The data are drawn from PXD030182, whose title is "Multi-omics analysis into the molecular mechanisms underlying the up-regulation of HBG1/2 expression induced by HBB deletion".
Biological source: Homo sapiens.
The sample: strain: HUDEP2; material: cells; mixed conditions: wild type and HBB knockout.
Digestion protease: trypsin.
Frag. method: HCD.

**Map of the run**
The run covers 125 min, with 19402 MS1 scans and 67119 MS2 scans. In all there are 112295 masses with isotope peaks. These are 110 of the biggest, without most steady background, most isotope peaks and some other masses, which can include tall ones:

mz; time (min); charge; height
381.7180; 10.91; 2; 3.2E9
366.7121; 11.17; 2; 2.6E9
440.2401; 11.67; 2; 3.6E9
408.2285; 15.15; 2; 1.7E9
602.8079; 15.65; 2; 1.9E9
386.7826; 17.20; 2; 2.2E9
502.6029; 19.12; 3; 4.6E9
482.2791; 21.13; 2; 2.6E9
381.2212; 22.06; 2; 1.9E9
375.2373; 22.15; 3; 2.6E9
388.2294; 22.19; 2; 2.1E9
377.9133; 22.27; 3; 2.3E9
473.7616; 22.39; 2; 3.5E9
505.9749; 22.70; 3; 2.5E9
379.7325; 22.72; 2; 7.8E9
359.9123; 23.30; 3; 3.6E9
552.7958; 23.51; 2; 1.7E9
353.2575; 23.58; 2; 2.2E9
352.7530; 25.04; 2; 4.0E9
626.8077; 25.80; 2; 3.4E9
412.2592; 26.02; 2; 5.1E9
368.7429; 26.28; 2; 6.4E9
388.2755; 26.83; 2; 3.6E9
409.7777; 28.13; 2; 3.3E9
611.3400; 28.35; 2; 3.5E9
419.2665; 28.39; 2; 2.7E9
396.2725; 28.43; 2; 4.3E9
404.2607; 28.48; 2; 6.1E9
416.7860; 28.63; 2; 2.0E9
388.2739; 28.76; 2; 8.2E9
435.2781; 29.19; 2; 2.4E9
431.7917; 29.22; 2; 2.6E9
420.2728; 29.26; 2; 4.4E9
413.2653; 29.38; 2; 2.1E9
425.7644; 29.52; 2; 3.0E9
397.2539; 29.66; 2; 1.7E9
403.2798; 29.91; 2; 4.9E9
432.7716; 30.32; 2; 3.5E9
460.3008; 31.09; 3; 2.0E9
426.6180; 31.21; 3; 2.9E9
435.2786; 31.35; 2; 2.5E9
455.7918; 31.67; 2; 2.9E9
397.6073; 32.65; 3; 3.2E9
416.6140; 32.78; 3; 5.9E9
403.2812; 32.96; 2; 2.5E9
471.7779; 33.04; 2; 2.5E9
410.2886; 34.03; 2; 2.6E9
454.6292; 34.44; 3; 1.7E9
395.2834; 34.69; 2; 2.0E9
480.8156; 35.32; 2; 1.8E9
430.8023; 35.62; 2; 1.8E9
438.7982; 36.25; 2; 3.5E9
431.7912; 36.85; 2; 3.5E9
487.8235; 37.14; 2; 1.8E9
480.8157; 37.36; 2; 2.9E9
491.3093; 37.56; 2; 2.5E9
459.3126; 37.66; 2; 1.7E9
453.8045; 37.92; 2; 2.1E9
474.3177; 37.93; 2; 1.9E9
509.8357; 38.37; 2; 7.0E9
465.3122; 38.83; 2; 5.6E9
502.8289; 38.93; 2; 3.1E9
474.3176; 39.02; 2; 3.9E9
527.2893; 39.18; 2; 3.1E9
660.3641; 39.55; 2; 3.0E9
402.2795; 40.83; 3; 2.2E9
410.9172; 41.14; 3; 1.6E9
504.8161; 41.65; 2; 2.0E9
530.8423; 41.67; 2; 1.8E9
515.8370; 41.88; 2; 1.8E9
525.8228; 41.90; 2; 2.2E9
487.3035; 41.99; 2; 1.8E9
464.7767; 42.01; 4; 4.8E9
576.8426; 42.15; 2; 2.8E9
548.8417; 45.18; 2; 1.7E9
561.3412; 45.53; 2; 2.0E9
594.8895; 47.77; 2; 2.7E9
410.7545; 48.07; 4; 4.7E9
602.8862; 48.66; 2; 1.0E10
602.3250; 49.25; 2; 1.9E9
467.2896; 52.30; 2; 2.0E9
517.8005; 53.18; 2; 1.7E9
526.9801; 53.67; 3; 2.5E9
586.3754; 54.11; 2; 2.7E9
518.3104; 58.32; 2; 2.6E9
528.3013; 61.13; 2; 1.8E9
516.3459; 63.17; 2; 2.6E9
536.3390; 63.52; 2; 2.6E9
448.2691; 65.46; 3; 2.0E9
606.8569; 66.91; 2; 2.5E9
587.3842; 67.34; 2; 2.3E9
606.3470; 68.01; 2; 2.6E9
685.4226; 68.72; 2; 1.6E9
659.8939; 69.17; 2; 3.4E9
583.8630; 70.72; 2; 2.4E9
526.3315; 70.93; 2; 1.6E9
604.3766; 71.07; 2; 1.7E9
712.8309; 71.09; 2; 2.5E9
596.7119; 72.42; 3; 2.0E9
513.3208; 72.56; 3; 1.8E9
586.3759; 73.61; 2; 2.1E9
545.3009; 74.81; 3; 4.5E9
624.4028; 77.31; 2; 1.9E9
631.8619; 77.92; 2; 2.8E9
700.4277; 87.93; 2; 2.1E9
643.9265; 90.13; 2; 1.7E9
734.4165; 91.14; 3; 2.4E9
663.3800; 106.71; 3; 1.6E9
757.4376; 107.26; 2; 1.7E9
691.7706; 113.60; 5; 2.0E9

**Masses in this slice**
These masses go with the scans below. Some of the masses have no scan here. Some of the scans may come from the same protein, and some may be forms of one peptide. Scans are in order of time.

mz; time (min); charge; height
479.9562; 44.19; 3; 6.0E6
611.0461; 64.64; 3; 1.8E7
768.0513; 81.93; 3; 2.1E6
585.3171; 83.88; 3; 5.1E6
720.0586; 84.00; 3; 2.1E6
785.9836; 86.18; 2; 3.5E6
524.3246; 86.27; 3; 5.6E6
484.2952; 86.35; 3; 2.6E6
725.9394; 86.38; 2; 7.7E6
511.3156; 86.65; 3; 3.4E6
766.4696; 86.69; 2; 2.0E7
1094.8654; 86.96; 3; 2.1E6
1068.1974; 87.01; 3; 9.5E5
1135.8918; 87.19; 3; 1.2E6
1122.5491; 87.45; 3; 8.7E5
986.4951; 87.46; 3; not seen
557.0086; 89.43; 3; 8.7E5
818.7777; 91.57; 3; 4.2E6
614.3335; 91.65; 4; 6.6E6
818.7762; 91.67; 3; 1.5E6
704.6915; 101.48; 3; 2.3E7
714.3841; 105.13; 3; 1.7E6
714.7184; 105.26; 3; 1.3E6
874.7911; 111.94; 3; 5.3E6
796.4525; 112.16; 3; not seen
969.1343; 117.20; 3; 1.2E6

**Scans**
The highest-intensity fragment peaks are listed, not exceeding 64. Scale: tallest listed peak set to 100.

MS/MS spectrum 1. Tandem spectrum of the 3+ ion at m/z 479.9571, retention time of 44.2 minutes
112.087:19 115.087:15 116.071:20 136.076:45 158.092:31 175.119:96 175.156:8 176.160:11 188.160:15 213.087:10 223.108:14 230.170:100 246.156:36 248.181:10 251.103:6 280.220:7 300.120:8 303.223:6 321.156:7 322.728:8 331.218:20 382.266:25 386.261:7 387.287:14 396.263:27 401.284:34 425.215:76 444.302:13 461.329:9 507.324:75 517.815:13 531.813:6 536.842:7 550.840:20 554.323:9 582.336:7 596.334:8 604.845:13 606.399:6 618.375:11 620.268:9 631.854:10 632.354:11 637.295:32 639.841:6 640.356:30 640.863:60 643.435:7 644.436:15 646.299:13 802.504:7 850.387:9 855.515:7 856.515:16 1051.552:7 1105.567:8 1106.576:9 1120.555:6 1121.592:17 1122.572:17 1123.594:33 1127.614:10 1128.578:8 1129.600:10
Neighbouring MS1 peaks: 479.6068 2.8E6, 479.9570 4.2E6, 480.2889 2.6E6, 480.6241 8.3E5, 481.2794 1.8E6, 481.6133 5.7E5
Fragment ions: 175.119 (y1) | 425.215 (y3) | 637.295 (y5) | 554.323 (y7^2+) | 331.218 (b1) | 444.302 (b2) | 401.284 (b3^2+) | 507.324 (b5^2+) | 550.840 (b6^2+) | 158.092 (y1-NH3) | 321.156 (y2-NH3) | 620.268 (y5-NH3) | 303.223 (a1) | 300.120 (int(PDS)) | 112.087 (R-NH3 immonium) | 136.076 (Y immonium) | 230.170 (whole tag)
Likeliest peptide: [+229.1629]-TLK[+229.1629]PDSYR
Match probability: 90%

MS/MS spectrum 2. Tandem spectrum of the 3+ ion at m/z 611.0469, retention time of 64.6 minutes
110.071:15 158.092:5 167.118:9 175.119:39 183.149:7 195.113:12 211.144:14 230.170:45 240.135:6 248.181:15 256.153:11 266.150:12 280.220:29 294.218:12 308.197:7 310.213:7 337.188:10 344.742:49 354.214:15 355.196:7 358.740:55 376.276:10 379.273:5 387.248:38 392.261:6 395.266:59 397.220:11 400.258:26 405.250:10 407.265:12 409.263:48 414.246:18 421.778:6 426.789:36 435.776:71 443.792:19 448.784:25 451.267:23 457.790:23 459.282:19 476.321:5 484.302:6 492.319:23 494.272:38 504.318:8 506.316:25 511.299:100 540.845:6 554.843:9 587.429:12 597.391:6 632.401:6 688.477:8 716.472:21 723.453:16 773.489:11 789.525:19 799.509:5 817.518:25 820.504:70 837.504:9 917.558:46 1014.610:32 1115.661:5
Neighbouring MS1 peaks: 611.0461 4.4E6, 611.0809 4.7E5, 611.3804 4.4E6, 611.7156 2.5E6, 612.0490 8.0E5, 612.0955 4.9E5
Fragment ions: 175.119 (y1) | 414.246 (y4) | 511.299 (y5) | 256.153 (y5^2+) | 723.453 (y7) | 820.504 (y8) | 917.558 (y9) | 459.282 (y9^2+) | 1014.610 (y10) | 1115.661 (y11) | 587.429 (b1) | 294.218 (b1^2+) | 716.472 (b2) | 358.740 (b2^2+) | 817.518 (b3) | 409.263 (b3^2+) | 457.790 (b4^2+) | 506.316 (b5^2+) | 554.843 (b6^2+) | 158.092 (y1-NH3) | 397.220 (y4-NH3) | 494.272 (y5-NH3) | 799.509 (b3-H2O) | 400.258 (b3-H2O^2+) | 448.784 (b4-H2O^2+) | 688.477 (a2) | 789.525 (a3) | 167.118 (int(PP-CO)) | 183.149 (int(PL-CO)) | 195.113 (int(PP)) | 211.144 (int(PL)) | 240.135 (int(PAA)) | 266.150 (int(PPA)) | 308.197 (int(PPL)) | 310.213 (int(PLV)) | 337.188 (int(PPAA)) | 405.250 (int(PPPL)) | 407.265 (int(PPLV)) | 504.318 (int(PPPLV)) | 230.170 (whole tag)
Likeliest peptide: [+229.1629]-K[+229.1629]ETPPPLVPPAAR
Match probability: 99%

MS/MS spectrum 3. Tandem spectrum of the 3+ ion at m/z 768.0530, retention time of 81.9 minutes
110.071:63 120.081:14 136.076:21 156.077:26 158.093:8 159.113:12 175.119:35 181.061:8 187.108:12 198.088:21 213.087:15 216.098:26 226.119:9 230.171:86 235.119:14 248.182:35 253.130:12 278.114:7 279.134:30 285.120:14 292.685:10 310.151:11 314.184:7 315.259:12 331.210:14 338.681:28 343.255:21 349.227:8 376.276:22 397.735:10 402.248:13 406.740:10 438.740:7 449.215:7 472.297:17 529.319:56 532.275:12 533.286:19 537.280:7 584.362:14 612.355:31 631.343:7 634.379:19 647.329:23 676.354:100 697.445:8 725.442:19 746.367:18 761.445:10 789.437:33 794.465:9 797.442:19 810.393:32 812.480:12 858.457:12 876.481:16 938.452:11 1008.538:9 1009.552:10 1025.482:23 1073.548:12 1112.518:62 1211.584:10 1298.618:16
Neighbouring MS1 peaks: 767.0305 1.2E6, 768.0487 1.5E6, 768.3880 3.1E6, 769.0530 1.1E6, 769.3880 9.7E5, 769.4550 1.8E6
Fragment ions: 175.119 (y1) | 331.210 (y3) | 402.248 (y4) | 533.286 (y5) | 647.329 (y6) | 810.393 (y7) | 938.452 (y8) | 1025.482 (y9) | 1112.518 (y10) | 1211.584 (y11) | 1298.618 (y12) | 343.255 (b1) | 472.297 (b2) | 529.319 (b3) | 676.354 (b4) | 789.437 (b5) | 158.093 (y1-NH3) | 314.184 (y3-NH3) | 612.355 (b4-CH4SO) | 725.442 (b5-CH4SO) | 858.457 (b6-H2O) | 1073.548 (b8-H2O) | 315.259 (a1) | 761.445 (a5) | 159.113 (int(SV-CO)) | 187.108 (int(SV)) | 198.088 (int(SQ-H2O)) | 216.098 (int(SQ)) | 278.114 (int(YN)) | 136.076 (Y immonium) | 230.171 (whole tag)
Likeliest peptide: [+229.1629]-LEGM[+15.9949]LSQSVSSQYNMAGVR
Match probability: 99%

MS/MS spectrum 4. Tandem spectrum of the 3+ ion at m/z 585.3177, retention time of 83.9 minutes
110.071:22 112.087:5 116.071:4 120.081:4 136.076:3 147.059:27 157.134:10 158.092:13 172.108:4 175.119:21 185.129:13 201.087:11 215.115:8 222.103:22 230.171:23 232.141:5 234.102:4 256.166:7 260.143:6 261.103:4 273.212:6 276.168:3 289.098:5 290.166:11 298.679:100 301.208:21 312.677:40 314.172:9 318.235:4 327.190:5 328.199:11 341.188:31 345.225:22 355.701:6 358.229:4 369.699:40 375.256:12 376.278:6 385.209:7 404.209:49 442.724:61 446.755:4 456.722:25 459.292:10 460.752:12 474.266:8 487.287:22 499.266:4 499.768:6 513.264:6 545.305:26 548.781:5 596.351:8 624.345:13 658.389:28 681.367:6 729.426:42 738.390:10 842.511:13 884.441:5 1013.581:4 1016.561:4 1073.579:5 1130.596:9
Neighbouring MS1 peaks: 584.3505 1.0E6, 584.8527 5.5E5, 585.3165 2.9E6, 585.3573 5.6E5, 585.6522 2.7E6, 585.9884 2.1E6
Fragment ions: 175.119 (y1) | 232.141 (y2) | 345.225 (y3) | 474.266 (y4) | 545.305 (y5) | 658.389 (y6) | 729.426 (y7) | 842.511 (y8) | 1016.561 (y9) | 1073.579 (y10) | 1130.596 (y11) | 301.208 (b1) | 487.287 (b2) | 624.345 (b3) | 312.677 (b3^2+) | 681.367 (b4) | 341.188 (b4^2+) | 738.390 (b5) | 369.699 (b5^2+) | 456.722 (b6^2+) | 513.264 (b7^2+) | 548.781 (b8^2+) | 158.092 (y1-NH3) | 215.115 (y2-NH3) | 328.199 (y3-NH3) | 273.212 (a1) | 459.292 (a2) | 596.351 (a3) | 157.134 (int(LA-CO)) | 185.129 (int(LA)) | 201.087 (int(AE)) | 256.166 (int(ALA)) | 289.098 (int(GGC[+71.0371])) | 314.172 (int(LAE)) | 385.209 (int(ALAE)) | 110.071 (H immonium) | 112.087 (R-NH3 immonium) | 230.171 (whole tag)
Likeliest peptide: [+229.1629]-AWHGGC[+71.0371]LALAELGR
Match probability: 90%

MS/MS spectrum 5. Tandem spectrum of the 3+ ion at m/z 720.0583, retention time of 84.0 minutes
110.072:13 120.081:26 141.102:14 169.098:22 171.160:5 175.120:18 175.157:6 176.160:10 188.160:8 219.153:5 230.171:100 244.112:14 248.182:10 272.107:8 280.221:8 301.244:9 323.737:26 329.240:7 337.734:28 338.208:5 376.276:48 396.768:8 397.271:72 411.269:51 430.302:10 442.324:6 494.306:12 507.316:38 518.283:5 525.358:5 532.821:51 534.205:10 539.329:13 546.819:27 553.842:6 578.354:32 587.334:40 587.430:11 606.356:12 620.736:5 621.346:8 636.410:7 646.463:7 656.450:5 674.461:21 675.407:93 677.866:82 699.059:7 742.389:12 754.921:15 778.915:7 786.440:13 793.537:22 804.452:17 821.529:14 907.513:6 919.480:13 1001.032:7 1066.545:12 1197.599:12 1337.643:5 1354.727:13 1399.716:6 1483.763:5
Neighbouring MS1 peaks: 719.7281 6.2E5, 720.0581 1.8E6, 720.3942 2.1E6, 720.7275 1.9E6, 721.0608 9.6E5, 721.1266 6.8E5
Fragment ions: 376.276 (y1) | 507.316 (y2) | 578.354 (y3) | 675.407 (y4) | 338.208 (y4^2+) | 804.452 (y5) | 919.480 (y6) | 1066.545 (y7) | 1337.643 (y9) | 587.430 (b1) | 674.461 (b2) | 337.734 (b2^2+) | 821.529 (b3) | 411.269 (b3^2+) | 546.819 (b5^2+) | 1354.727 (b7) | 677.866 (b7^2+) | 1483.763 (b8) | 742.389 (b8^2+) | 786.440 (y5-H2O) | 656.450 (b2-H2O) | 646.463 (a2) | 793.537 (a3) | 141.102 (int(PA-CO)) | 169.098 (int(PA)) | 244.112 (int(PC[+71.0371]-CO)) | 272.107 (int(PC[+71.0371])) | 534.205 (int(PC[+71.0371]FD)) | 120.081 (F immonium) | 230.171 (whole tag)
Likeliest peptide: [+229.1629]-K[+229.1629]SFPC[+71.0371]FDEPAMK[+229.1629]
Match probability: 90%

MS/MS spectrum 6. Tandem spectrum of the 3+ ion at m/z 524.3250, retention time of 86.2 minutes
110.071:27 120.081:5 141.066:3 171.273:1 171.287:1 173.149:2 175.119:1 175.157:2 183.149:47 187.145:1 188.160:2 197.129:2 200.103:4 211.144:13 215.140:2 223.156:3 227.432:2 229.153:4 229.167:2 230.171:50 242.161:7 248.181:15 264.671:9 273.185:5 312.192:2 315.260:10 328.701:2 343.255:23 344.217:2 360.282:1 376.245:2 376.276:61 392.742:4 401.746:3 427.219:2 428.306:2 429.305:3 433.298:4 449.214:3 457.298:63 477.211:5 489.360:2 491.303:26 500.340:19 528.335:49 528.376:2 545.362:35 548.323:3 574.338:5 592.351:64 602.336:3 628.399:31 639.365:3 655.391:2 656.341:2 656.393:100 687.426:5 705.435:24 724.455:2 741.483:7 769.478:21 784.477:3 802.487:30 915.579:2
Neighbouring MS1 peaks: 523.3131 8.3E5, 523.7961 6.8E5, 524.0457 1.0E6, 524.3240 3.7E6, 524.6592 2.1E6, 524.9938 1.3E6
Fragment ions: 376.276 (y1) | 491.303 (y2) | 592.351 (y3) | 705.435 (y4) | 802.487 (y5) | 401.746 (y5^2+) | 915.579 (y6) | 343.255 (b1) | 457.298 (b2) | 528.335 (b3) | 656.393 (b4) | 769.478 (b5) | 574.338 (y3-H2O) | 687.426 (y4-H2O) | 344.217 (y4-H2O^2+) | 784.477 (y5-H2O) | 392.742 (y5-H2O^2+) | 639.365 (b4-NH3) | 315.260 (a1) | 429.305 (a2) | 500.340 (a3) | 628.399 (a4) | 741.483 (a5) | 183.149 (int(LP-CO)) | 187.145 (int(LT-CO)) | 197.129 (int(LT-H2O)) | 200.103 (int(AQ)) | 211.144 (int(LP)) | 215.140 (int(LT)) | 312.192 (int(PLT)) | 427.219 (int(PLTD)) | 230.171 (whole tag)
Likeliest peptide: [+229.1629]-INAQLPLTDK[+229.1629]
Match probability: 99%

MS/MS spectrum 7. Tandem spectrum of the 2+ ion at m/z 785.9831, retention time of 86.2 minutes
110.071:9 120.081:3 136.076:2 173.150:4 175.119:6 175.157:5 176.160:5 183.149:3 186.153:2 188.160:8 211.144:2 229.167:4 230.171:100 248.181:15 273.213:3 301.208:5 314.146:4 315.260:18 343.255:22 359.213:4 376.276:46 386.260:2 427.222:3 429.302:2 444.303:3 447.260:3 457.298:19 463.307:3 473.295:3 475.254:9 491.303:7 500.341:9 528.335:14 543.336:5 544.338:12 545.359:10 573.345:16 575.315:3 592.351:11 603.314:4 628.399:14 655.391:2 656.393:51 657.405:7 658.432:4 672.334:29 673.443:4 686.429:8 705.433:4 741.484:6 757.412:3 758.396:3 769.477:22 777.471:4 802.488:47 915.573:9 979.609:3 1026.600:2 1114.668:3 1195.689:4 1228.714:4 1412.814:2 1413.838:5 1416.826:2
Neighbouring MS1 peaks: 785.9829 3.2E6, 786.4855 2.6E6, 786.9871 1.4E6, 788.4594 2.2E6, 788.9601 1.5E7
The same neutral mass as scan 6, at another charge and at about the same time. Shared peaks include scan 6's b4, b5, y1, y2, y3, y4, y5 and y6.
Fragment ions: 376.276 (y1) | 491.303 (y2) | 592.351 (y3) | 705.433 (y4) | 802.488 (y5) | 915.573 (y6) | 1114.668 (y8) | 1228.714 (y9) | 343.255 (b1) | 457.298 (b2) | 528.335 (b3) | 656.393 (b4) | 769.477 (b5) | 979.609 (b7) | 1195.689 (b9) | 473.295 (y2-H2O) | 1026.600 (y7-NH3) | 315.260 (a1) | 429.302 (a2) | 500.341 (a3) | 628.399 (a4) | 741.484 (a5) | 777.471 (parent-NH3^2+) | 183.149 (int(LP-CO)) | 211.144 (int(LP)) | 314.146 (int(NAQ)) | 427.222 (int(PLTD)) | 230.171 (whole tag)
Likeliest peptide: [+229.1629]-INAQLPLTDK[+229.1629]
Match probability: 99%

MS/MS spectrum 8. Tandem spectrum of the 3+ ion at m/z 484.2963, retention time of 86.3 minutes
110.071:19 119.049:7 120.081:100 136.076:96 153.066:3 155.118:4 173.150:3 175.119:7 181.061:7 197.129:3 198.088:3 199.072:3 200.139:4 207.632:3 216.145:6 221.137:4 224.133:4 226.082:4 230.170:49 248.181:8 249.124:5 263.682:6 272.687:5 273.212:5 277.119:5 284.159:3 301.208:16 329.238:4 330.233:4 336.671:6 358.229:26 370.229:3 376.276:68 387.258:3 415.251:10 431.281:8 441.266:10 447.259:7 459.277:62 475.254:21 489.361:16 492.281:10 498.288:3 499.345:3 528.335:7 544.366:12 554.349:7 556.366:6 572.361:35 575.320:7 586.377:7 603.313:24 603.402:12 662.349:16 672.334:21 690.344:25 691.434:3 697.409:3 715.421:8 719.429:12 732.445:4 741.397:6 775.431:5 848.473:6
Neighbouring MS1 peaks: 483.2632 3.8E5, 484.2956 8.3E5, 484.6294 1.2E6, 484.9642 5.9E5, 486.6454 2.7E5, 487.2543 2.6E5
Fragment ions: 376.276 (y1) | 489.361 (y2) | 603.402 (y3) | 732.445 (y4) | 358.229 (b1) | 459.277 (b2) | 572.361 (b3) | 719.429 (b4) | 848.473 (b5) | 586.377 (y3-NH3) | 715.421 (y4-NH3) | 441.266 (b2-H2O) | 554.349 (b3-H2O) | 330.233 (a1) | 431.281 (a2) | 544.366 (a3) | 691.434 (a4) | 249.124 (int(FE-CO)) | 277.119 (int(FE)) | 120.081 (F immonium) | 230.170 (whole tag)
Likeliest peptide: [+229.1629]-QTIFENLK[+229.1629]
Match probability: 99%

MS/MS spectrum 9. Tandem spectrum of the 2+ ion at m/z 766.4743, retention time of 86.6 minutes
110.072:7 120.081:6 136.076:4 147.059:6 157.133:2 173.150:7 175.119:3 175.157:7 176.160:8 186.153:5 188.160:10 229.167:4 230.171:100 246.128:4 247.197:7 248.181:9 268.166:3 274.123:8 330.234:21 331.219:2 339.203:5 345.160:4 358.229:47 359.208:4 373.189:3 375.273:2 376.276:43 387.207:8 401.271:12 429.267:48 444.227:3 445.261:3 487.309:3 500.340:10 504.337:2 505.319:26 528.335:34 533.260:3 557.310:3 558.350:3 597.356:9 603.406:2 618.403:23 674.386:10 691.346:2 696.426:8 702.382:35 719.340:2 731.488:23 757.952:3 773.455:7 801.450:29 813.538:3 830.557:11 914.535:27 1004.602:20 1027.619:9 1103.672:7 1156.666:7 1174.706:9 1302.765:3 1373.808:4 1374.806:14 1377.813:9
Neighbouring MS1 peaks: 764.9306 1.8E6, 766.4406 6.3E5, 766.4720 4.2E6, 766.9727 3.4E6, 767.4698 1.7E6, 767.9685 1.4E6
Fragment ions: 376.276 (y1) | 505.319 (y2) | 618.403 (y3) | 731.488 (y4) | 830.557 (y5) | 1004.602 (y6) | 1103.672 (y7) | 1174.706 (y8) | 358.229 (b1) | 429.267 (b2) | 528.335 (b3) | 702.382 (b4) | 801.450 (b5) | 914.535 (b6) | 1027.619 (b7) | 1156.666 (b8) | 487.309 (y2-H2O) | 330.234 (a1) | 401.271 (a2) | 500.340 (a3) | 674.386 (a4) | 773.455 (a5) | 757.952 (parent-NH3^2+) | 246.128 (int(VC[+71.0371]-CO)) | 274.123 (int(VC[+71.0371])) | 345.160 (int(AVC[+71.0371])) | 373.189 (int(VC[+71.0371]V)) | 387.207 (int(C[+71.0371]VL)) | 444.227 (int(AVC[+71.0371]V)) | 230.171 (whole tag)
Likeliest peptide: [+229.1629]-QAVC[+71.0371]VLIEK[+229.1629]
Match probability: 90%

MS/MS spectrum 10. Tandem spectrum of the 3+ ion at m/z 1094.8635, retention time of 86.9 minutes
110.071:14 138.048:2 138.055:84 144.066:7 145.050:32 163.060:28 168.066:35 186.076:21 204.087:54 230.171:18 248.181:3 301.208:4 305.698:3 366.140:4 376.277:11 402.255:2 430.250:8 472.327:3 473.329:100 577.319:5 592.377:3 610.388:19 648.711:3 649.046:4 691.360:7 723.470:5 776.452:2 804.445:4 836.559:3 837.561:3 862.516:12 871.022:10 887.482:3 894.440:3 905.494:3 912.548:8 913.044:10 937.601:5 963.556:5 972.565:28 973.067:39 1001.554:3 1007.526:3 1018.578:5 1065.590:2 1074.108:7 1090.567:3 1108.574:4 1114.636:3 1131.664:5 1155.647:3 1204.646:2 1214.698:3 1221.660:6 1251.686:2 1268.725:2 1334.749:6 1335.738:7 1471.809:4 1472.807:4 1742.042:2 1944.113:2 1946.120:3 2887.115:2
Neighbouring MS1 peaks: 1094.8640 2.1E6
Fragment ions: 376.277 (y1) | 473.329 (y2) | 610.388 (y3) | 305.698 (y3^2+) | 723.470 (y4) | 836.559 (y5) | 937.601 (y6) | 301.208 (b1) | 430.250 (b2) | 577.319 (b3) | 691.360 (b4) | 804.445 (b5) | 905.494 (b6) | 1018.578 (b7) | 1131.664 (b8) | 1268.725 (b9) | 592.377 (y3-H2O) | 887.482 (b6-H2O) | 1001.554 (b7-NH3) | 1114.636 (b8-NH3) | 1251.686 (b9-NH3) | 402.255 (a2) | 776.452 (a5) | 138.055 (HexNAc fragment oxonium) | 144.066 (HexNAc fragment oxonium) | 168.066 (HexNAc-2H2O oxonium) | 186.076 (HexNAc-H2O oxonium) | 204.087 (HexNAc oxonium) | 366.140 (HexHexNAc oxonium) | 648.711 (Y1^3+) | 871.022 (Y0^2+) | 972.565 (Y1^2+) | 1074.108 (Y2^2+) | 1944.113 (Y1) | 110.071 (H immonium) | 230.171 (whole tag) | 649.046 (Y1^3+ isotope) | 837.561 (y5 isotope) | 973.067 (Y1^2+ isotope)
Likeliest peptide: [+229.1629]-AEFN[+1540.5285]ITLIHPK[+229.1629] at M+1
Match probability: 90%

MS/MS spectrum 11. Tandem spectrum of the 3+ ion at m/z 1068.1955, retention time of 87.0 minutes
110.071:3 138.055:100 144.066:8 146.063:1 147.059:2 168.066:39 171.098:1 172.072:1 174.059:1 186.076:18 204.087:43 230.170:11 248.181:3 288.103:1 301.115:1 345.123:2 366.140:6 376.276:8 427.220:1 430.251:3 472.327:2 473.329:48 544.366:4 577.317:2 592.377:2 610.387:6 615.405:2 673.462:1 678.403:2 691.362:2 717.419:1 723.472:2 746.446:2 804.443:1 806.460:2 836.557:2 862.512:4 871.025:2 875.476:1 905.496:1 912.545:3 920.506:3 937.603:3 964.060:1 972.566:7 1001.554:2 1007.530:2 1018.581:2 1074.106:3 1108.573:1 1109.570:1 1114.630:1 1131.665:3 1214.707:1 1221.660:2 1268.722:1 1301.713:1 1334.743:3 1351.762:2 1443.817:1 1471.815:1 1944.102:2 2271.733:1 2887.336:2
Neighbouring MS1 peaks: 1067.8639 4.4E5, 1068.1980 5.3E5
Fragment ions: 376.276 (y1) | 473.329 (y2) | 610.387 (y3) | 723.472 (y4) | 836.557 (y5) | 937.603 (y6) | 430.251 (b2) | 577.317 (b3) | 691.362 (b4) | 804.443 (b5) | 905.496 (b6) | 1018.581 (b7) | 1131.665 (b8) | 1268.722 (b9) | 592.377 (y3-H2O) | 1001.554 (b7-NH3) | 1114.630 (b8-NH3) | 138.055 (HexNAc fragment oxonium) | 144.066 (HexNAc fragment oxonium) | 168.066 (HexNAc-2H2O oxonium) | 186.076 (HexNAc-H2O oxonium) | 204.087 (HexNAc oxonium) | 366.140 (HexHexNAc oxonium) | 871.025 (Y0^2+) | 972.566 (Y1^2+) | 1074.106 (Y2^2+) | 110.071 (H immonium) | 230.170 (whole tag)
Likeliest peptide: [+229.1629]-AEFN[+1460.5288]ITLIHPK[+229.1629] at M+1
Match probability: 90%

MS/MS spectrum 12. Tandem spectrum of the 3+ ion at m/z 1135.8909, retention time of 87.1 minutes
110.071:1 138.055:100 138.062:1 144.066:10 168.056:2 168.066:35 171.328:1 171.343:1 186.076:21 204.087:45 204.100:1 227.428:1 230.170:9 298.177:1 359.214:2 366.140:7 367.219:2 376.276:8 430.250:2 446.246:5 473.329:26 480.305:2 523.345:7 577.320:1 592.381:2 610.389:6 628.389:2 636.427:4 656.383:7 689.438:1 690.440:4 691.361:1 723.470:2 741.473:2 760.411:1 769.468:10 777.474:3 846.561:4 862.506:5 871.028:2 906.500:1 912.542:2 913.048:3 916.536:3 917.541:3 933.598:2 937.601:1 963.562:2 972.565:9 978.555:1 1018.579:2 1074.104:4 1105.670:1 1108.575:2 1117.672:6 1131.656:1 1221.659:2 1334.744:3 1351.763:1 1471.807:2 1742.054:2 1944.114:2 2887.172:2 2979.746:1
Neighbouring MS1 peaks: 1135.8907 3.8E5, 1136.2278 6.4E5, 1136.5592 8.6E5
Fragment ions: 376.276 (y1) | 473.329 (y2) | 610.389 (y3) | 723.470 (y4) | 937.601 (y6) | 430.250 (b2) | 577.320 (b3) | 691.361 (b4) | 1018.579 (b7) | 1131.656 (b8) | 592.381 (y3-H2O) | 138.055 (HexNAc fragment oxonium) | 144.066 (HexNAc fragment oxonium) | 168.066 (HexNAc-2H2O oxonium) | 186.076 (HexNAc-H2O oxonium) | 204.087 (HexNAc oxonium) | 366.140 (HexHexNAc oxonium) | 871.028 (Y0^2+) | 972.565 (Y1^2+) | 1074.104 (Y2^2+) | 1944.114 (Y1) | 110.071 (H immonium) | 230.170 (whole tag)
Likeliest peptide: [+229.1629]-AEFN[+1663.6082]ITLIHPK[+229.1629] at M+1
Match probability: 90%

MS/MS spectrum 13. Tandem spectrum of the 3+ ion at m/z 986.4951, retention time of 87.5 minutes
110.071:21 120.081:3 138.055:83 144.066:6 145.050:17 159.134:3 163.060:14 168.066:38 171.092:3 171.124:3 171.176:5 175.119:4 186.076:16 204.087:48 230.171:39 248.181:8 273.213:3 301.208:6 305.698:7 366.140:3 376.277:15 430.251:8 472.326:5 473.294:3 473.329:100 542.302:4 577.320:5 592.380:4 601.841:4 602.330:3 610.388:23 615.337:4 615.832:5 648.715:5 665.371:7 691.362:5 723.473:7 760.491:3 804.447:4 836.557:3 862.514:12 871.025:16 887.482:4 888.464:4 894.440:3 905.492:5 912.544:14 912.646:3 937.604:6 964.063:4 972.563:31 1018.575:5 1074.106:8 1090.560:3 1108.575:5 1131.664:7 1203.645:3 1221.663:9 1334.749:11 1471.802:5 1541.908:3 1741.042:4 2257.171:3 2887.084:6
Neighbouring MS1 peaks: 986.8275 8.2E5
Fragment ions: 376.277 (y1) | 473.329 (y2) | 610.388 (y3) | 305.698 (y3^2+) | 723.473 (y4) | 836.557 (y5) | 937.604 (y6) | 301.208 (b1) | 430.251 (b2) | 577.320 (b3) | 691.362 (b4) | 804.447 (b5) | 905.492 (b6) | 1018.575 (b7) | 1131.664 (b8) | 592.380 (y3-H2O) | 887.482 (b6-H2O) | 888.464 (b6-NH3) | 273.213 (a1) | 138.055 (HexNAc fragment oxonium) | 144.066 (HexNAc fragment oxonium) | 168.066 (HexNAc-2H2O oxonium) | 186.076 (HexNAc-H2O oxonium) | 204.087 (HexNAc oxonium) | 366.140 (HexHexNAc oxonium) | 648.715 (Y1^3+) | 871.025 (Y0^2+) | 972.563 (Y1^2+) | 1074.106 (Y2^2+) | 1741.042 (Y0) | 110.071 (H immonium) | 120.081 (F immonium) | 230.171 (whole tag)
Likeliest peptide: [+229.1629]-AEFN[+1216.4229]ITLIHPK[+229.1629]
Match probability: 90%

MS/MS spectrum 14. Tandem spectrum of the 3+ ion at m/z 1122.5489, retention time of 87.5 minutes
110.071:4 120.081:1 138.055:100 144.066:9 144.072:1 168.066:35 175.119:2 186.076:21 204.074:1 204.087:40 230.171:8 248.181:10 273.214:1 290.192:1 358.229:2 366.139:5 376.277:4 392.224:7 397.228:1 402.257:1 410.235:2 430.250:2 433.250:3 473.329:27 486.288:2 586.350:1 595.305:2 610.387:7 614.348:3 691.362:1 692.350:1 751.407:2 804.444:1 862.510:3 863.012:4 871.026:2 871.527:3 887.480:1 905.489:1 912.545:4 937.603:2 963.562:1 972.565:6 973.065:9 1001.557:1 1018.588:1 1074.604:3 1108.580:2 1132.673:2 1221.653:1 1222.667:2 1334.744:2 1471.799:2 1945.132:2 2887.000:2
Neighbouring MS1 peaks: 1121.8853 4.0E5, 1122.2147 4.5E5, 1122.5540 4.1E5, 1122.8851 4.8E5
Fragment ions: 376.277 (y1) | 473.329 (y2) | 610.387 (y3) | 937.603 (y6) | 430.250 (b2) | 691.362 (b4) | 804.444 (b5) | 905.489 (b6) | 1018.588 (b7) | 887.480 (b6-H2O) | 1001.557 (b7-NH3) | 273.214 (a1) | 402.257 (a2) | 138.055 (HexNAc fragment oxonium) | 144.066 (HexNAc fragment oxonium) | 168.066 (HexNAc-2H2O oxonium) | 186.076 (HexNAc-H2O oxonium) | 204.087 (HexNAc oxonium) | 366.139 (HexHexNAc oxonium) | 871.026 (Y0^2+) | 972.565 (Y1^2+) | 110.071 (H immonium) | 120.081 (F immonium) | 230.171 (whole tag) | 871.527 (Y0^2+ isotope) | 973.065 (Y1^2+ isotope)
Likeliest peptide: [+229.1629]-AEFN[+1622.5816]ITLIHPK[+229.1629] at M+2
Match probability: 90%

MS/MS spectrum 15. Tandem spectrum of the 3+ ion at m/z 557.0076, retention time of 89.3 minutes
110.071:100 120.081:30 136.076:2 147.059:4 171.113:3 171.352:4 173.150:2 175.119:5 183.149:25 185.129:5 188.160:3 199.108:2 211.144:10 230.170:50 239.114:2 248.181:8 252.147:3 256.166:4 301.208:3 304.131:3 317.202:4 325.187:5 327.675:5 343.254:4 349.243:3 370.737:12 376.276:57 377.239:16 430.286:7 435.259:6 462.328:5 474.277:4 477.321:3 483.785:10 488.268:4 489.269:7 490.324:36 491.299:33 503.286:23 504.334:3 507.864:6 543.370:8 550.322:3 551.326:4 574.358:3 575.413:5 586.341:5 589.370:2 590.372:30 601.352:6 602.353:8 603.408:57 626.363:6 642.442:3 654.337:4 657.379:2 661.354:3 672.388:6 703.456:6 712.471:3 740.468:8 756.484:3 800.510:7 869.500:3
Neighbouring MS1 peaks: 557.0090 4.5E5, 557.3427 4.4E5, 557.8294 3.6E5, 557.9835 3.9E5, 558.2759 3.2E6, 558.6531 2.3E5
Fragment ions: 376.276 (y1) | 491.299 (y2) | 590.372 (y3) | 703.456 (y4) | 800.510 (y5) | 377.239 (b1) | 490.324 (b2) | 603.408 (b3) | 740.468 (b4) | 370.737 (b4^2+) | 435.259 (b5^2+) | 483.785 (b6^2+) | 474.277 (y2-NH3) | 349.243 (a1) | 462.328 (a2) | 575.413 (a3) | 712.471 (a4) | 183.149 (int(PI-CO)) | 211.144 (int(PI)) | 110.071 (H immonium) | 120.081 (F immonium) | 230.170 (whole tag)
Likeliest peptide: [+229.1629]-FLLHEPIVN[+0.9840]K[+229.1629]
Match probability: 99%

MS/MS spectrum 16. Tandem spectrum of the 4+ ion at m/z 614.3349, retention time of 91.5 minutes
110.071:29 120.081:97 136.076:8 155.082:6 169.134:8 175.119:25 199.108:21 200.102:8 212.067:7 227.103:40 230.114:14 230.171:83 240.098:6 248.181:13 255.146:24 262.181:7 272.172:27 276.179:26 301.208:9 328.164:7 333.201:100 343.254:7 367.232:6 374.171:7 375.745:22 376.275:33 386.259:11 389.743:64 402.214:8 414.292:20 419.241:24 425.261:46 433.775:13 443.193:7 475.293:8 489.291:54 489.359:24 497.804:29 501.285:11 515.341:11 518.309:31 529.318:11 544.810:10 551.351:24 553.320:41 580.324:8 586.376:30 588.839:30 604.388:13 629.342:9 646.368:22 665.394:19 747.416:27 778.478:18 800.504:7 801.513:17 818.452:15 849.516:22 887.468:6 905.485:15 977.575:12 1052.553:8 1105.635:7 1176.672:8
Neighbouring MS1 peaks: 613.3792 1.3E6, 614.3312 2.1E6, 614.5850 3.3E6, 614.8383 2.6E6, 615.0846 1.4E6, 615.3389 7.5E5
Fragment ions: 175.119 (y1) | 272.172 (y2) | 419.241 (y3) | 518.309 (y4) | 646.368 (y5) | 747.416 (y6) | 818.452 (y7) | 905.485 (y8) | 1052.553 (y9) | 301.208 (b1) | 414.292 (b2) | 551.351 (b3) | 276.179 (b3^2+) | 665.394 (b4) | 333.201 (b4^2+) | 778.478 (b5) | 389.743 (b5^2+) | 849.516 (b6) | 425.261 (b6^2+) | 977.575 (b7) | 489.291 (b7^2+) | 1105.635 (b8) | 553.320 (b8^2+) | 1176.672 (b9) | 588.839 (b9^2+) | 255.146 (y2-NH3) | 402.214 (y3-NH3) | 501.285 (y4-NH3) | 629.342 (y5-NH3) | 887.468 (y8-H2O) | 544.810 (b8-NH3^2+) | 580.324 (b9-NH3^2+) | 199.108 (int(PE-CO)) | 200.102 (int(AQ)) | 227.103 (int(PE)) | 230.114 (int(TQ)) | 328.164 (int(AQQ)) | 374.171 (int(PEF)) | 110.071 (H immonium) | 120.081 (F immonium) | 230.171 (whole tag)
Likeliest peptide: [+229.1629]-ALHNLAQQAPEFSATQVFPR
Match probability: 99%

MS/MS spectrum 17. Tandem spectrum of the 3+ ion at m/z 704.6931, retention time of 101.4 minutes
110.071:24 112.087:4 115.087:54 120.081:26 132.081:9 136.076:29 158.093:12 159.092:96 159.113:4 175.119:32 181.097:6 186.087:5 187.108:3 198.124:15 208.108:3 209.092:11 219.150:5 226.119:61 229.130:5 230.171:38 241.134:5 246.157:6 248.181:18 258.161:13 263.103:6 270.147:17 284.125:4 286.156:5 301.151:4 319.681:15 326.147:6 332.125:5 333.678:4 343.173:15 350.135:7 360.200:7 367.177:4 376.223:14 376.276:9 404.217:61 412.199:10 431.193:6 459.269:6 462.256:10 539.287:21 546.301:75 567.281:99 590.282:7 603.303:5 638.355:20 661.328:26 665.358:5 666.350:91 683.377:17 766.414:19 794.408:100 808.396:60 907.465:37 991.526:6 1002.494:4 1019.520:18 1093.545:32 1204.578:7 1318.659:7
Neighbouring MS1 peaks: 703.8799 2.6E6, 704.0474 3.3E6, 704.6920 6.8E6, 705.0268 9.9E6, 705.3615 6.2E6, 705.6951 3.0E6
Fragment ions: 175.119 (y1) | 246.157 (y2) | 360.200 (y3) | 459.269 (y4) | 546.301 (y5) | 661.328 (y6) | 808.396 (y7) | 907.465 (y8) | 1093.545 (y9) | 1318.659 (y11) | 404.217 (b1) | 567.281 (b2) | 666.350 (b3) | 794.408 (b4) | 1019.520 (b6) | 158.093 (y1-NH3) | 229.130 (y2-NH3) | 343.173 (y3-NH3) | 1204.578 (y10-NH3) | 1002.494 (b6-NH3) | 376.223 (a1) | 539.287 (a2) | 638.355 (a3) | 766.414 (a4) | 991.526 (a6) | 159.113 (int(SV-CO)) | 186.087 (int(NA)) | 187.108 (int(SV)) | 198.124 (int(QP-CO)) | 226.119 (int(QP)) | 258.161 (int(WV-CO)) | 263.103 (int(FD)) | 286.156 (int(WV)) | 301.151 (int(SVN)) | 332.125 (int(FDS-H2O)) | 350.135 (int(FDS)) | 412.199 (int(PQW)) | 112.087 (R-NH3 immonium) | 120.081 (F immonium) | 136.076 (Y immonium) | 159.092 (W immonium) | 230.171 (whole tag)
Likeliest peptide: [+229.1629]-C[+71.0371]YVQPQWVFDSVNAR
Match probability: 90%

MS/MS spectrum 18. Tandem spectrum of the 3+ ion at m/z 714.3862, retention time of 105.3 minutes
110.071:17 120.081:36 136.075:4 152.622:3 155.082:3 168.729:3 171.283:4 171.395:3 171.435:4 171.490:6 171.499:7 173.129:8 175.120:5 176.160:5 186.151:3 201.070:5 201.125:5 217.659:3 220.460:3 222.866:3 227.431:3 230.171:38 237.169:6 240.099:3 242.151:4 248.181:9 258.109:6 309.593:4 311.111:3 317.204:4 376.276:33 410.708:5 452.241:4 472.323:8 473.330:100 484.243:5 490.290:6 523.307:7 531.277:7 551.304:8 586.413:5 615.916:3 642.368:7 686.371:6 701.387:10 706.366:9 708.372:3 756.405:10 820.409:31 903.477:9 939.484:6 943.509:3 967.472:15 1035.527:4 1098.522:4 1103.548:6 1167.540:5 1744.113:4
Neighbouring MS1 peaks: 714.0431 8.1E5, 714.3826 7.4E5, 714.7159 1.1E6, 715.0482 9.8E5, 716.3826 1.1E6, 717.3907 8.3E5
Fragment ions: 376.276 (y1) | 473.330 (y2) | 237.169 (y2^2+) | 586.413 (y3) | 490.290 (b2) | 706.366 (b4) | 820.409 (b5) | 967.472 (b6) | 1098.522 (b7) | 642.368 (b4-CH4SO) | 756.405 (b5-CH4SO) | 903.477 (b6-CH4SO) | 1167.540 (b8-H2O) | 939.484 (a6) | 173.129 (int(LS-CO)) | 201.125 (int(LS)) | 240.099 (int(QE-H2O)) | 242.151 (int(LQ)) | 258.109 (int(QE)) | 120.081 (F immonium) | 230.171 (whole tag)
Likeliest peptide: [+229.1629]-M[+15.9949]LSENFMSLQEIPK[+229.1629]
Match probability: 99%

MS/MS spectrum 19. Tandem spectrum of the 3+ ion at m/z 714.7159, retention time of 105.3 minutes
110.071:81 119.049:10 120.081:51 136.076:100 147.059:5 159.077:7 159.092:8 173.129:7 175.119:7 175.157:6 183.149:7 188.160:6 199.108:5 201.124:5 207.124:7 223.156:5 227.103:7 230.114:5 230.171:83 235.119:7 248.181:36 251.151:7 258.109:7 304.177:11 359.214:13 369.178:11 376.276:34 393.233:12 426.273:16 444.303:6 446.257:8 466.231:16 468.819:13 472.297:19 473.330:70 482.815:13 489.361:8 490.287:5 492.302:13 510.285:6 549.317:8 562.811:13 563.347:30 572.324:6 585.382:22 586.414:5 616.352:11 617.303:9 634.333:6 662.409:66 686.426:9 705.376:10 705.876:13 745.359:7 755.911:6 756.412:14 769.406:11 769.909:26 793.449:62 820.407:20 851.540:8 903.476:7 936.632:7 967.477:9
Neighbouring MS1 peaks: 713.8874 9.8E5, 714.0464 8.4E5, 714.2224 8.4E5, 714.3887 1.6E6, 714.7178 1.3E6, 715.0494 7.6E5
Fragment ions: 376.276 (y1) | 473.330 (y2) | 586.414 (y3) | 490.287 (b2) | 820.407 (b5) | 967.477 (b6) | 756.412 (b5-CH4SO) | 903.476 (b6-CH4SO) | 120.081 (F immonium) | 230.171 (whole tag)
Likeliest peptide: [+229.1629]-M[+15.9949]LSENFMSLQEIPK[+229.1629] at M+1
Match probability: 35%
Not ruled out: [+229.1629]-M[+15.9949]LSENFMSLQ[+0.9840]EIPK[+229.1629] (10%)
The extra dalton could be deamidation or an isotope peak.

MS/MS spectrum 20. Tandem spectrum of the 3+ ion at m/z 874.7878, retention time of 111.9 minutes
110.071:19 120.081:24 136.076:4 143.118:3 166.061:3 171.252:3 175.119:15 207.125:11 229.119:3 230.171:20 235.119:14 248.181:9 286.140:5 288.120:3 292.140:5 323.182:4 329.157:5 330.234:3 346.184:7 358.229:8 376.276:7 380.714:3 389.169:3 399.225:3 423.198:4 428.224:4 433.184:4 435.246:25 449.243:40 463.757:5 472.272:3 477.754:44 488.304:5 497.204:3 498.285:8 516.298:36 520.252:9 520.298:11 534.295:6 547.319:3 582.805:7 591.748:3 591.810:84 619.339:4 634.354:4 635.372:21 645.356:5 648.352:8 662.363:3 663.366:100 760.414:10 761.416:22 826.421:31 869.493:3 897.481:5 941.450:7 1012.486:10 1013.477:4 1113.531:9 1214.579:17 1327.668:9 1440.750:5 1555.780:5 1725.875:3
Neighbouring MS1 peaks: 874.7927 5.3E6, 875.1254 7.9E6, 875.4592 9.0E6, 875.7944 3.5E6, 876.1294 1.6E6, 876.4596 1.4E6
Fragment ions: 175.119 (y1) | 346.184 (y3) | 826.421 (y7) | 941.450 (y8) | 1012.486 (y9) | 1113.531 (y10) | 1214.579 (y11) | 1327.668 (y12) | 1440.750 (y13) | 1555.780 (y14) | 1725.875 (y16) | 358.229 (b1) | 516.298 (b3) | 663.366 (b4) | 760.414 (b5) | 897.481 (b6) | 449.243 (b6^2+) | 477.754 (b7^2+) | 534.295 (b8^2+) | 591.810 (b9^2+) | 648.352 (b10^2+) | 329.157 (y3-NH3) | 428.224 (y4-NH3) | 498.285 (b3-H2O) | 645.356 (b4-H2O) | 582.805 (b9-H2O^2+) | 330.234 (a1) | 488.304 (a3) | 635.372 (a4) | 207.125 (int(PH-CO)) | 229.119 (int(ID)) | 235.119 (int(PH)) | 286.140 (int(GID)) | 288.120 (int(TAD)) | 292.140 (int(PHG)) | 389.169 (int(TTAD)) | 399.225 (int(GIDI)) | 423.198 (int(HGID)) | 497.204 (int(ADYF)) | 520.252 (int(PHGID)) | 110.071 (H immonium) | 120.081 (F immonium) | 136.076 (Y immonium) | 230.171 (whole tag)
Likeliest peptide: [+229.1629]-QGTFPHGIDILTTADYFAVGNR
Match probability: 85%
Not ruled out: [+229.1629]-QGTFPHGIDILTTADFYAVGNR (10%); [+229.1629]-QGTFPHGIDILTTADYAFVGNR (5%)
These differ by one swap of neighbours.

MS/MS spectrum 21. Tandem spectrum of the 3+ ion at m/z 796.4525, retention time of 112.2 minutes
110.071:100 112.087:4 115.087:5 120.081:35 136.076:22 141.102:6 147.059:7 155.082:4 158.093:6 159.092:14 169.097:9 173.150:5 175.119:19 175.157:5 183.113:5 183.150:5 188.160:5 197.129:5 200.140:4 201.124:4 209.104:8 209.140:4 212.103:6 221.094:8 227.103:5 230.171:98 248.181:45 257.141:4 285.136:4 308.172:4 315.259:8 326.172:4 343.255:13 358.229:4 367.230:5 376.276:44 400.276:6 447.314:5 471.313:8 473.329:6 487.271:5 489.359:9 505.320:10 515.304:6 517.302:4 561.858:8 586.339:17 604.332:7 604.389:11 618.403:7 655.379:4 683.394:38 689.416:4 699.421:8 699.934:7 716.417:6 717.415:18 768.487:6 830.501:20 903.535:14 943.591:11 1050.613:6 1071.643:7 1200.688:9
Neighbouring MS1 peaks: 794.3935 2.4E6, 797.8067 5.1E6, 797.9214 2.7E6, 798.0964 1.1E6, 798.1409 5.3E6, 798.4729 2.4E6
Fragment ions: 376.276 (y1) | 505.320 (y2) | 604.389 (y3) | 903.535 (y6) | 1050.613 (y7) | 343.255 (b1) | 517.302 (b2) | 604.332 (b3) | 717.415 (b4) | 830.501 (b5) | 943.591 (b6) | 1071.643 (b7) | 1200.688 (b8) | 315.259 (a1) | 110.071 (H immonium) | 120.081 (F immonium) | 230.171 (whole tag)
Likeliest peptide: [+229.1629]-LC[+71.0371]SLLLQEHFGEIVEK[+229.1629]
Match probability: 90%

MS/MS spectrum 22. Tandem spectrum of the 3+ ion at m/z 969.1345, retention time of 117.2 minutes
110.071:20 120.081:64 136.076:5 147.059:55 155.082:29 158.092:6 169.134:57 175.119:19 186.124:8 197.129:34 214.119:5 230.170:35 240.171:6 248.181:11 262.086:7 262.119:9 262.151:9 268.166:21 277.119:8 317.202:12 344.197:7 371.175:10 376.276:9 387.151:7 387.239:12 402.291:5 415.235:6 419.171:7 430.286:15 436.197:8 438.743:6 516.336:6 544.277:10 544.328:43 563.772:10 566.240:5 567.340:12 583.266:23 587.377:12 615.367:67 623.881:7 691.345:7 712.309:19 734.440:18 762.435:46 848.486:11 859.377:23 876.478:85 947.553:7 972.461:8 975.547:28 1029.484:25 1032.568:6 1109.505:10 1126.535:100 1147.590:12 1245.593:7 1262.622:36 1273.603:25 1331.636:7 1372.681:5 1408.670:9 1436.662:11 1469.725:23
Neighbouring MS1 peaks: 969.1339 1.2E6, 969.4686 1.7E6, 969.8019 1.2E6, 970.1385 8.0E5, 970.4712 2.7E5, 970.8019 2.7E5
Fragment ions: 175.119 (y1) | 262.151 (y2) | 436.197 (y3) | 583.266 (y4) | 712.309 (y5) | 859.377 (y6) | 972.461 (y7) | 1029.484 (y8) | 1126.535 (y9) | 563.772 (y9^2+) | 1273.603 (y10) | 1372.681 (y11) | 1469.725 (y12) | 317.202 (b1) | 430.286 (b2) | 544.328 (b3) | 615.367 (b4) | 762.435 (b5) | 876.478 (b6) | 975.547 (b7) | 1032.568 (b8) | 1147.590 (b9) | 1262.622 (b10) | 1436.662 (b11) | 158.092 (y1-NH3) | 419.171 (y3-NH3) | 566.240 (y4-NH3) | 1109.505 (y9-NH3) | 1245.593 (b10-NH3) | 402.291 (a2) | 516.336 (a3) | 734.440 (a5) | 848.486 (a6) | 947.553 (a7) | 1408.670 (a11) | 155.082 (int(PG)) | 169.134 (int(PV-CO)) | 186.124 (int(NV-CO)) | 197.129 (int(PV)) | 214.119 (int(NV)) | 262.086 (int(C[+71.0371]S)) | 262.119 (int(FN)) | 268.166 (int(PGL)) | 277.119 (int(FE)) | 344.197 (int(PVF)) | 371.175 (int(C[+71.0371]PV)) | 387.151 (int(VGDD)) | 415.235 (int(FPGL)) | 544.277 (int(PGLFE)) | 691.345 (int(PGLFEF)) | 120.081 (F immonium) | 230.170 (whole tag)
Likeliest peptide: [+229.1629]-SLNAFNVGDDC[+71.0371]PVFPGLFEFC[+71.0371]SR
Match probability: 90%

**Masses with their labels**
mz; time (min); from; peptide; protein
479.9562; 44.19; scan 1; [+229.1629]-TLK[+229.1629]PDSYR; ANPEP
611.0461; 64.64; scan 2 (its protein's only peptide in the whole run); [+229.1629]-K[+229.1629]ETPPPLVPPAAR; WDR77 (rests on one peptide)
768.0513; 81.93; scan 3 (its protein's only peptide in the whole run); [+229.1629]-LEGM[+15.9949]LSQSVSSQYNMAGVR; CLNS1A (rests on one peptide)
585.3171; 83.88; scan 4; [+229.1629]-AWHGGC[+71.0371]LALAELGR; TBCD
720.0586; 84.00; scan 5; [+229.1629]-K[+229.1629]SFPC[+71.0371]FDEPAMK[+229.1629]; ANPEP
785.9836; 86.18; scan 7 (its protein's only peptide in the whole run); [+229.1629]-INAQLPLTDK[+229.1629]; DCAKD (rests on one peptide)
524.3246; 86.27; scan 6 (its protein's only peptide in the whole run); [+229.1629]-INAQLPLTDK[+229.1629]; DCAKD (rests on one peptide)
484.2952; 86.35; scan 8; [+229.1629]-QTIFENLK[+229.1629]; HDAC3
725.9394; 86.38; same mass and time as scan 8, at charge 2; [+229.1629]-QTIFENLK[+229.1629]; HDAC3
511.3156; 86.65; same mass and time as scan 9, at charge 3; [+229.1629]-QAVC[+71.0371]VLIEK[+229.1629]; TBCD
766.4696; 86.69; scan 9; [+229.1629]-QAVC[+71.0371]VLIEK[+229.1629]; TBCD
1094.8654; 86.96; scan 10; [+229.1629]-AEFN[+1540.5285]ITLIHPK[+229.1629] at M+1; ANPEP
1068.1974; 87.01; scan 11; [+229.1629]-AEFN[+1460.5288]ITLIHPK[+229.1629] at M+1; ANPEP
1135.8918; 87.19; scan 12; [+229.1629]-AEFN[+1663.6082]ITLIHPK[+229.1629] at M+1; ANPEP
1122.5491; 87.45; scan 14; [+229.1629]-AEFN[+1622.5816]ITLIHPK[+229.1629] at M+2; ANPEP
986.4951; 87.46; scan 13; [+229.1629]-AEFN[+1216.4229]ITLIHPK[+229.1629]; ANPEP
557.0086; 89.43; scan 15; [+229.1629]-FLLHEPIVN[+0.9840]K[+229.1629]; PES1
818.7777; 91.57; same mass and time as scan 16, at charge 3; [+229.1629]-ALHNLAQQAPEFSATQVFPR; TBCD
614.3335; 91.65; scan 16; [+229.1629]-ALHNLAQQAPEFSATQVFPR; TBCD
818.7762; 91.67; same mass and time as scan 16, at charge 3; [+229.1629]-ALHNLAQQAPEFSATQVFPR; TBCD
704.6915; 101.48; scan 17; [+229.1629]-C[+71.0371]YVQPQWVFDSVNAR; PES1
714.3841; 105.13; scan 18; [+229.1629]-M[+15.9949]LSENFMSLQEIPK[+229.1629]; POLR3C
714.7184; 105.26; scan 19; [+229.1629]-M[+15.9949]LSENFMSLQEIPK[+229.1629] at M+1 (only a guess); POLR3C, if the peptide is right
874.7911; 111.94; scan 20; [+229.1629]-QGTFPHGIDILTTADYFAVGNR; TBCD
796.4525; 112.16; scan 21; [+229.1629]-LC[+71.0371]SLLLQEHFGEIVEK[+229.1629]; POLR3C
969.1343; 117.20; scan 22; [+229.1629]-SLNAFNVGDDC[+71.0371]PVFPGLFEFC[+71.0371]SR; HDAC3

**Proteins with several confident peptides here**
- Scans 1, 5, 10, 11, 12, 13 and 14: 3 peptides of Aminopeptidase N (ANPEP, P15144). These scans cover residues 79-86 and 219-241 of its 967 residues.
- Scans 4, 9, 16 and 20: 4 peptides of Tubulin-specific chaperone D (TBCD, Q9BTW9). These scans cover residues 415-428, 521-542, 586-605 and 678-686 of its 1192 residues.
- Scans 8 and 22: 2 peptides of Histone deacetylase 3 (HDAC3, O15379). These scans cover residues 84-106 and 360-367 of its 428 residues.
- Scans 15 and 17: 2 peptides of Pescadillo homolog (PES1, O00541). These scans cover residues 72-81 and 391-405 of its 588 residues.
- Scans 18 and 21: 2 peptides of DNA-directed RNA polymerase III subunit RPC3 (POLR3C, Q9BUI4). These scans cover residues 8-23 and 398-411 of its 534 residues. Scan 19 may belong here too.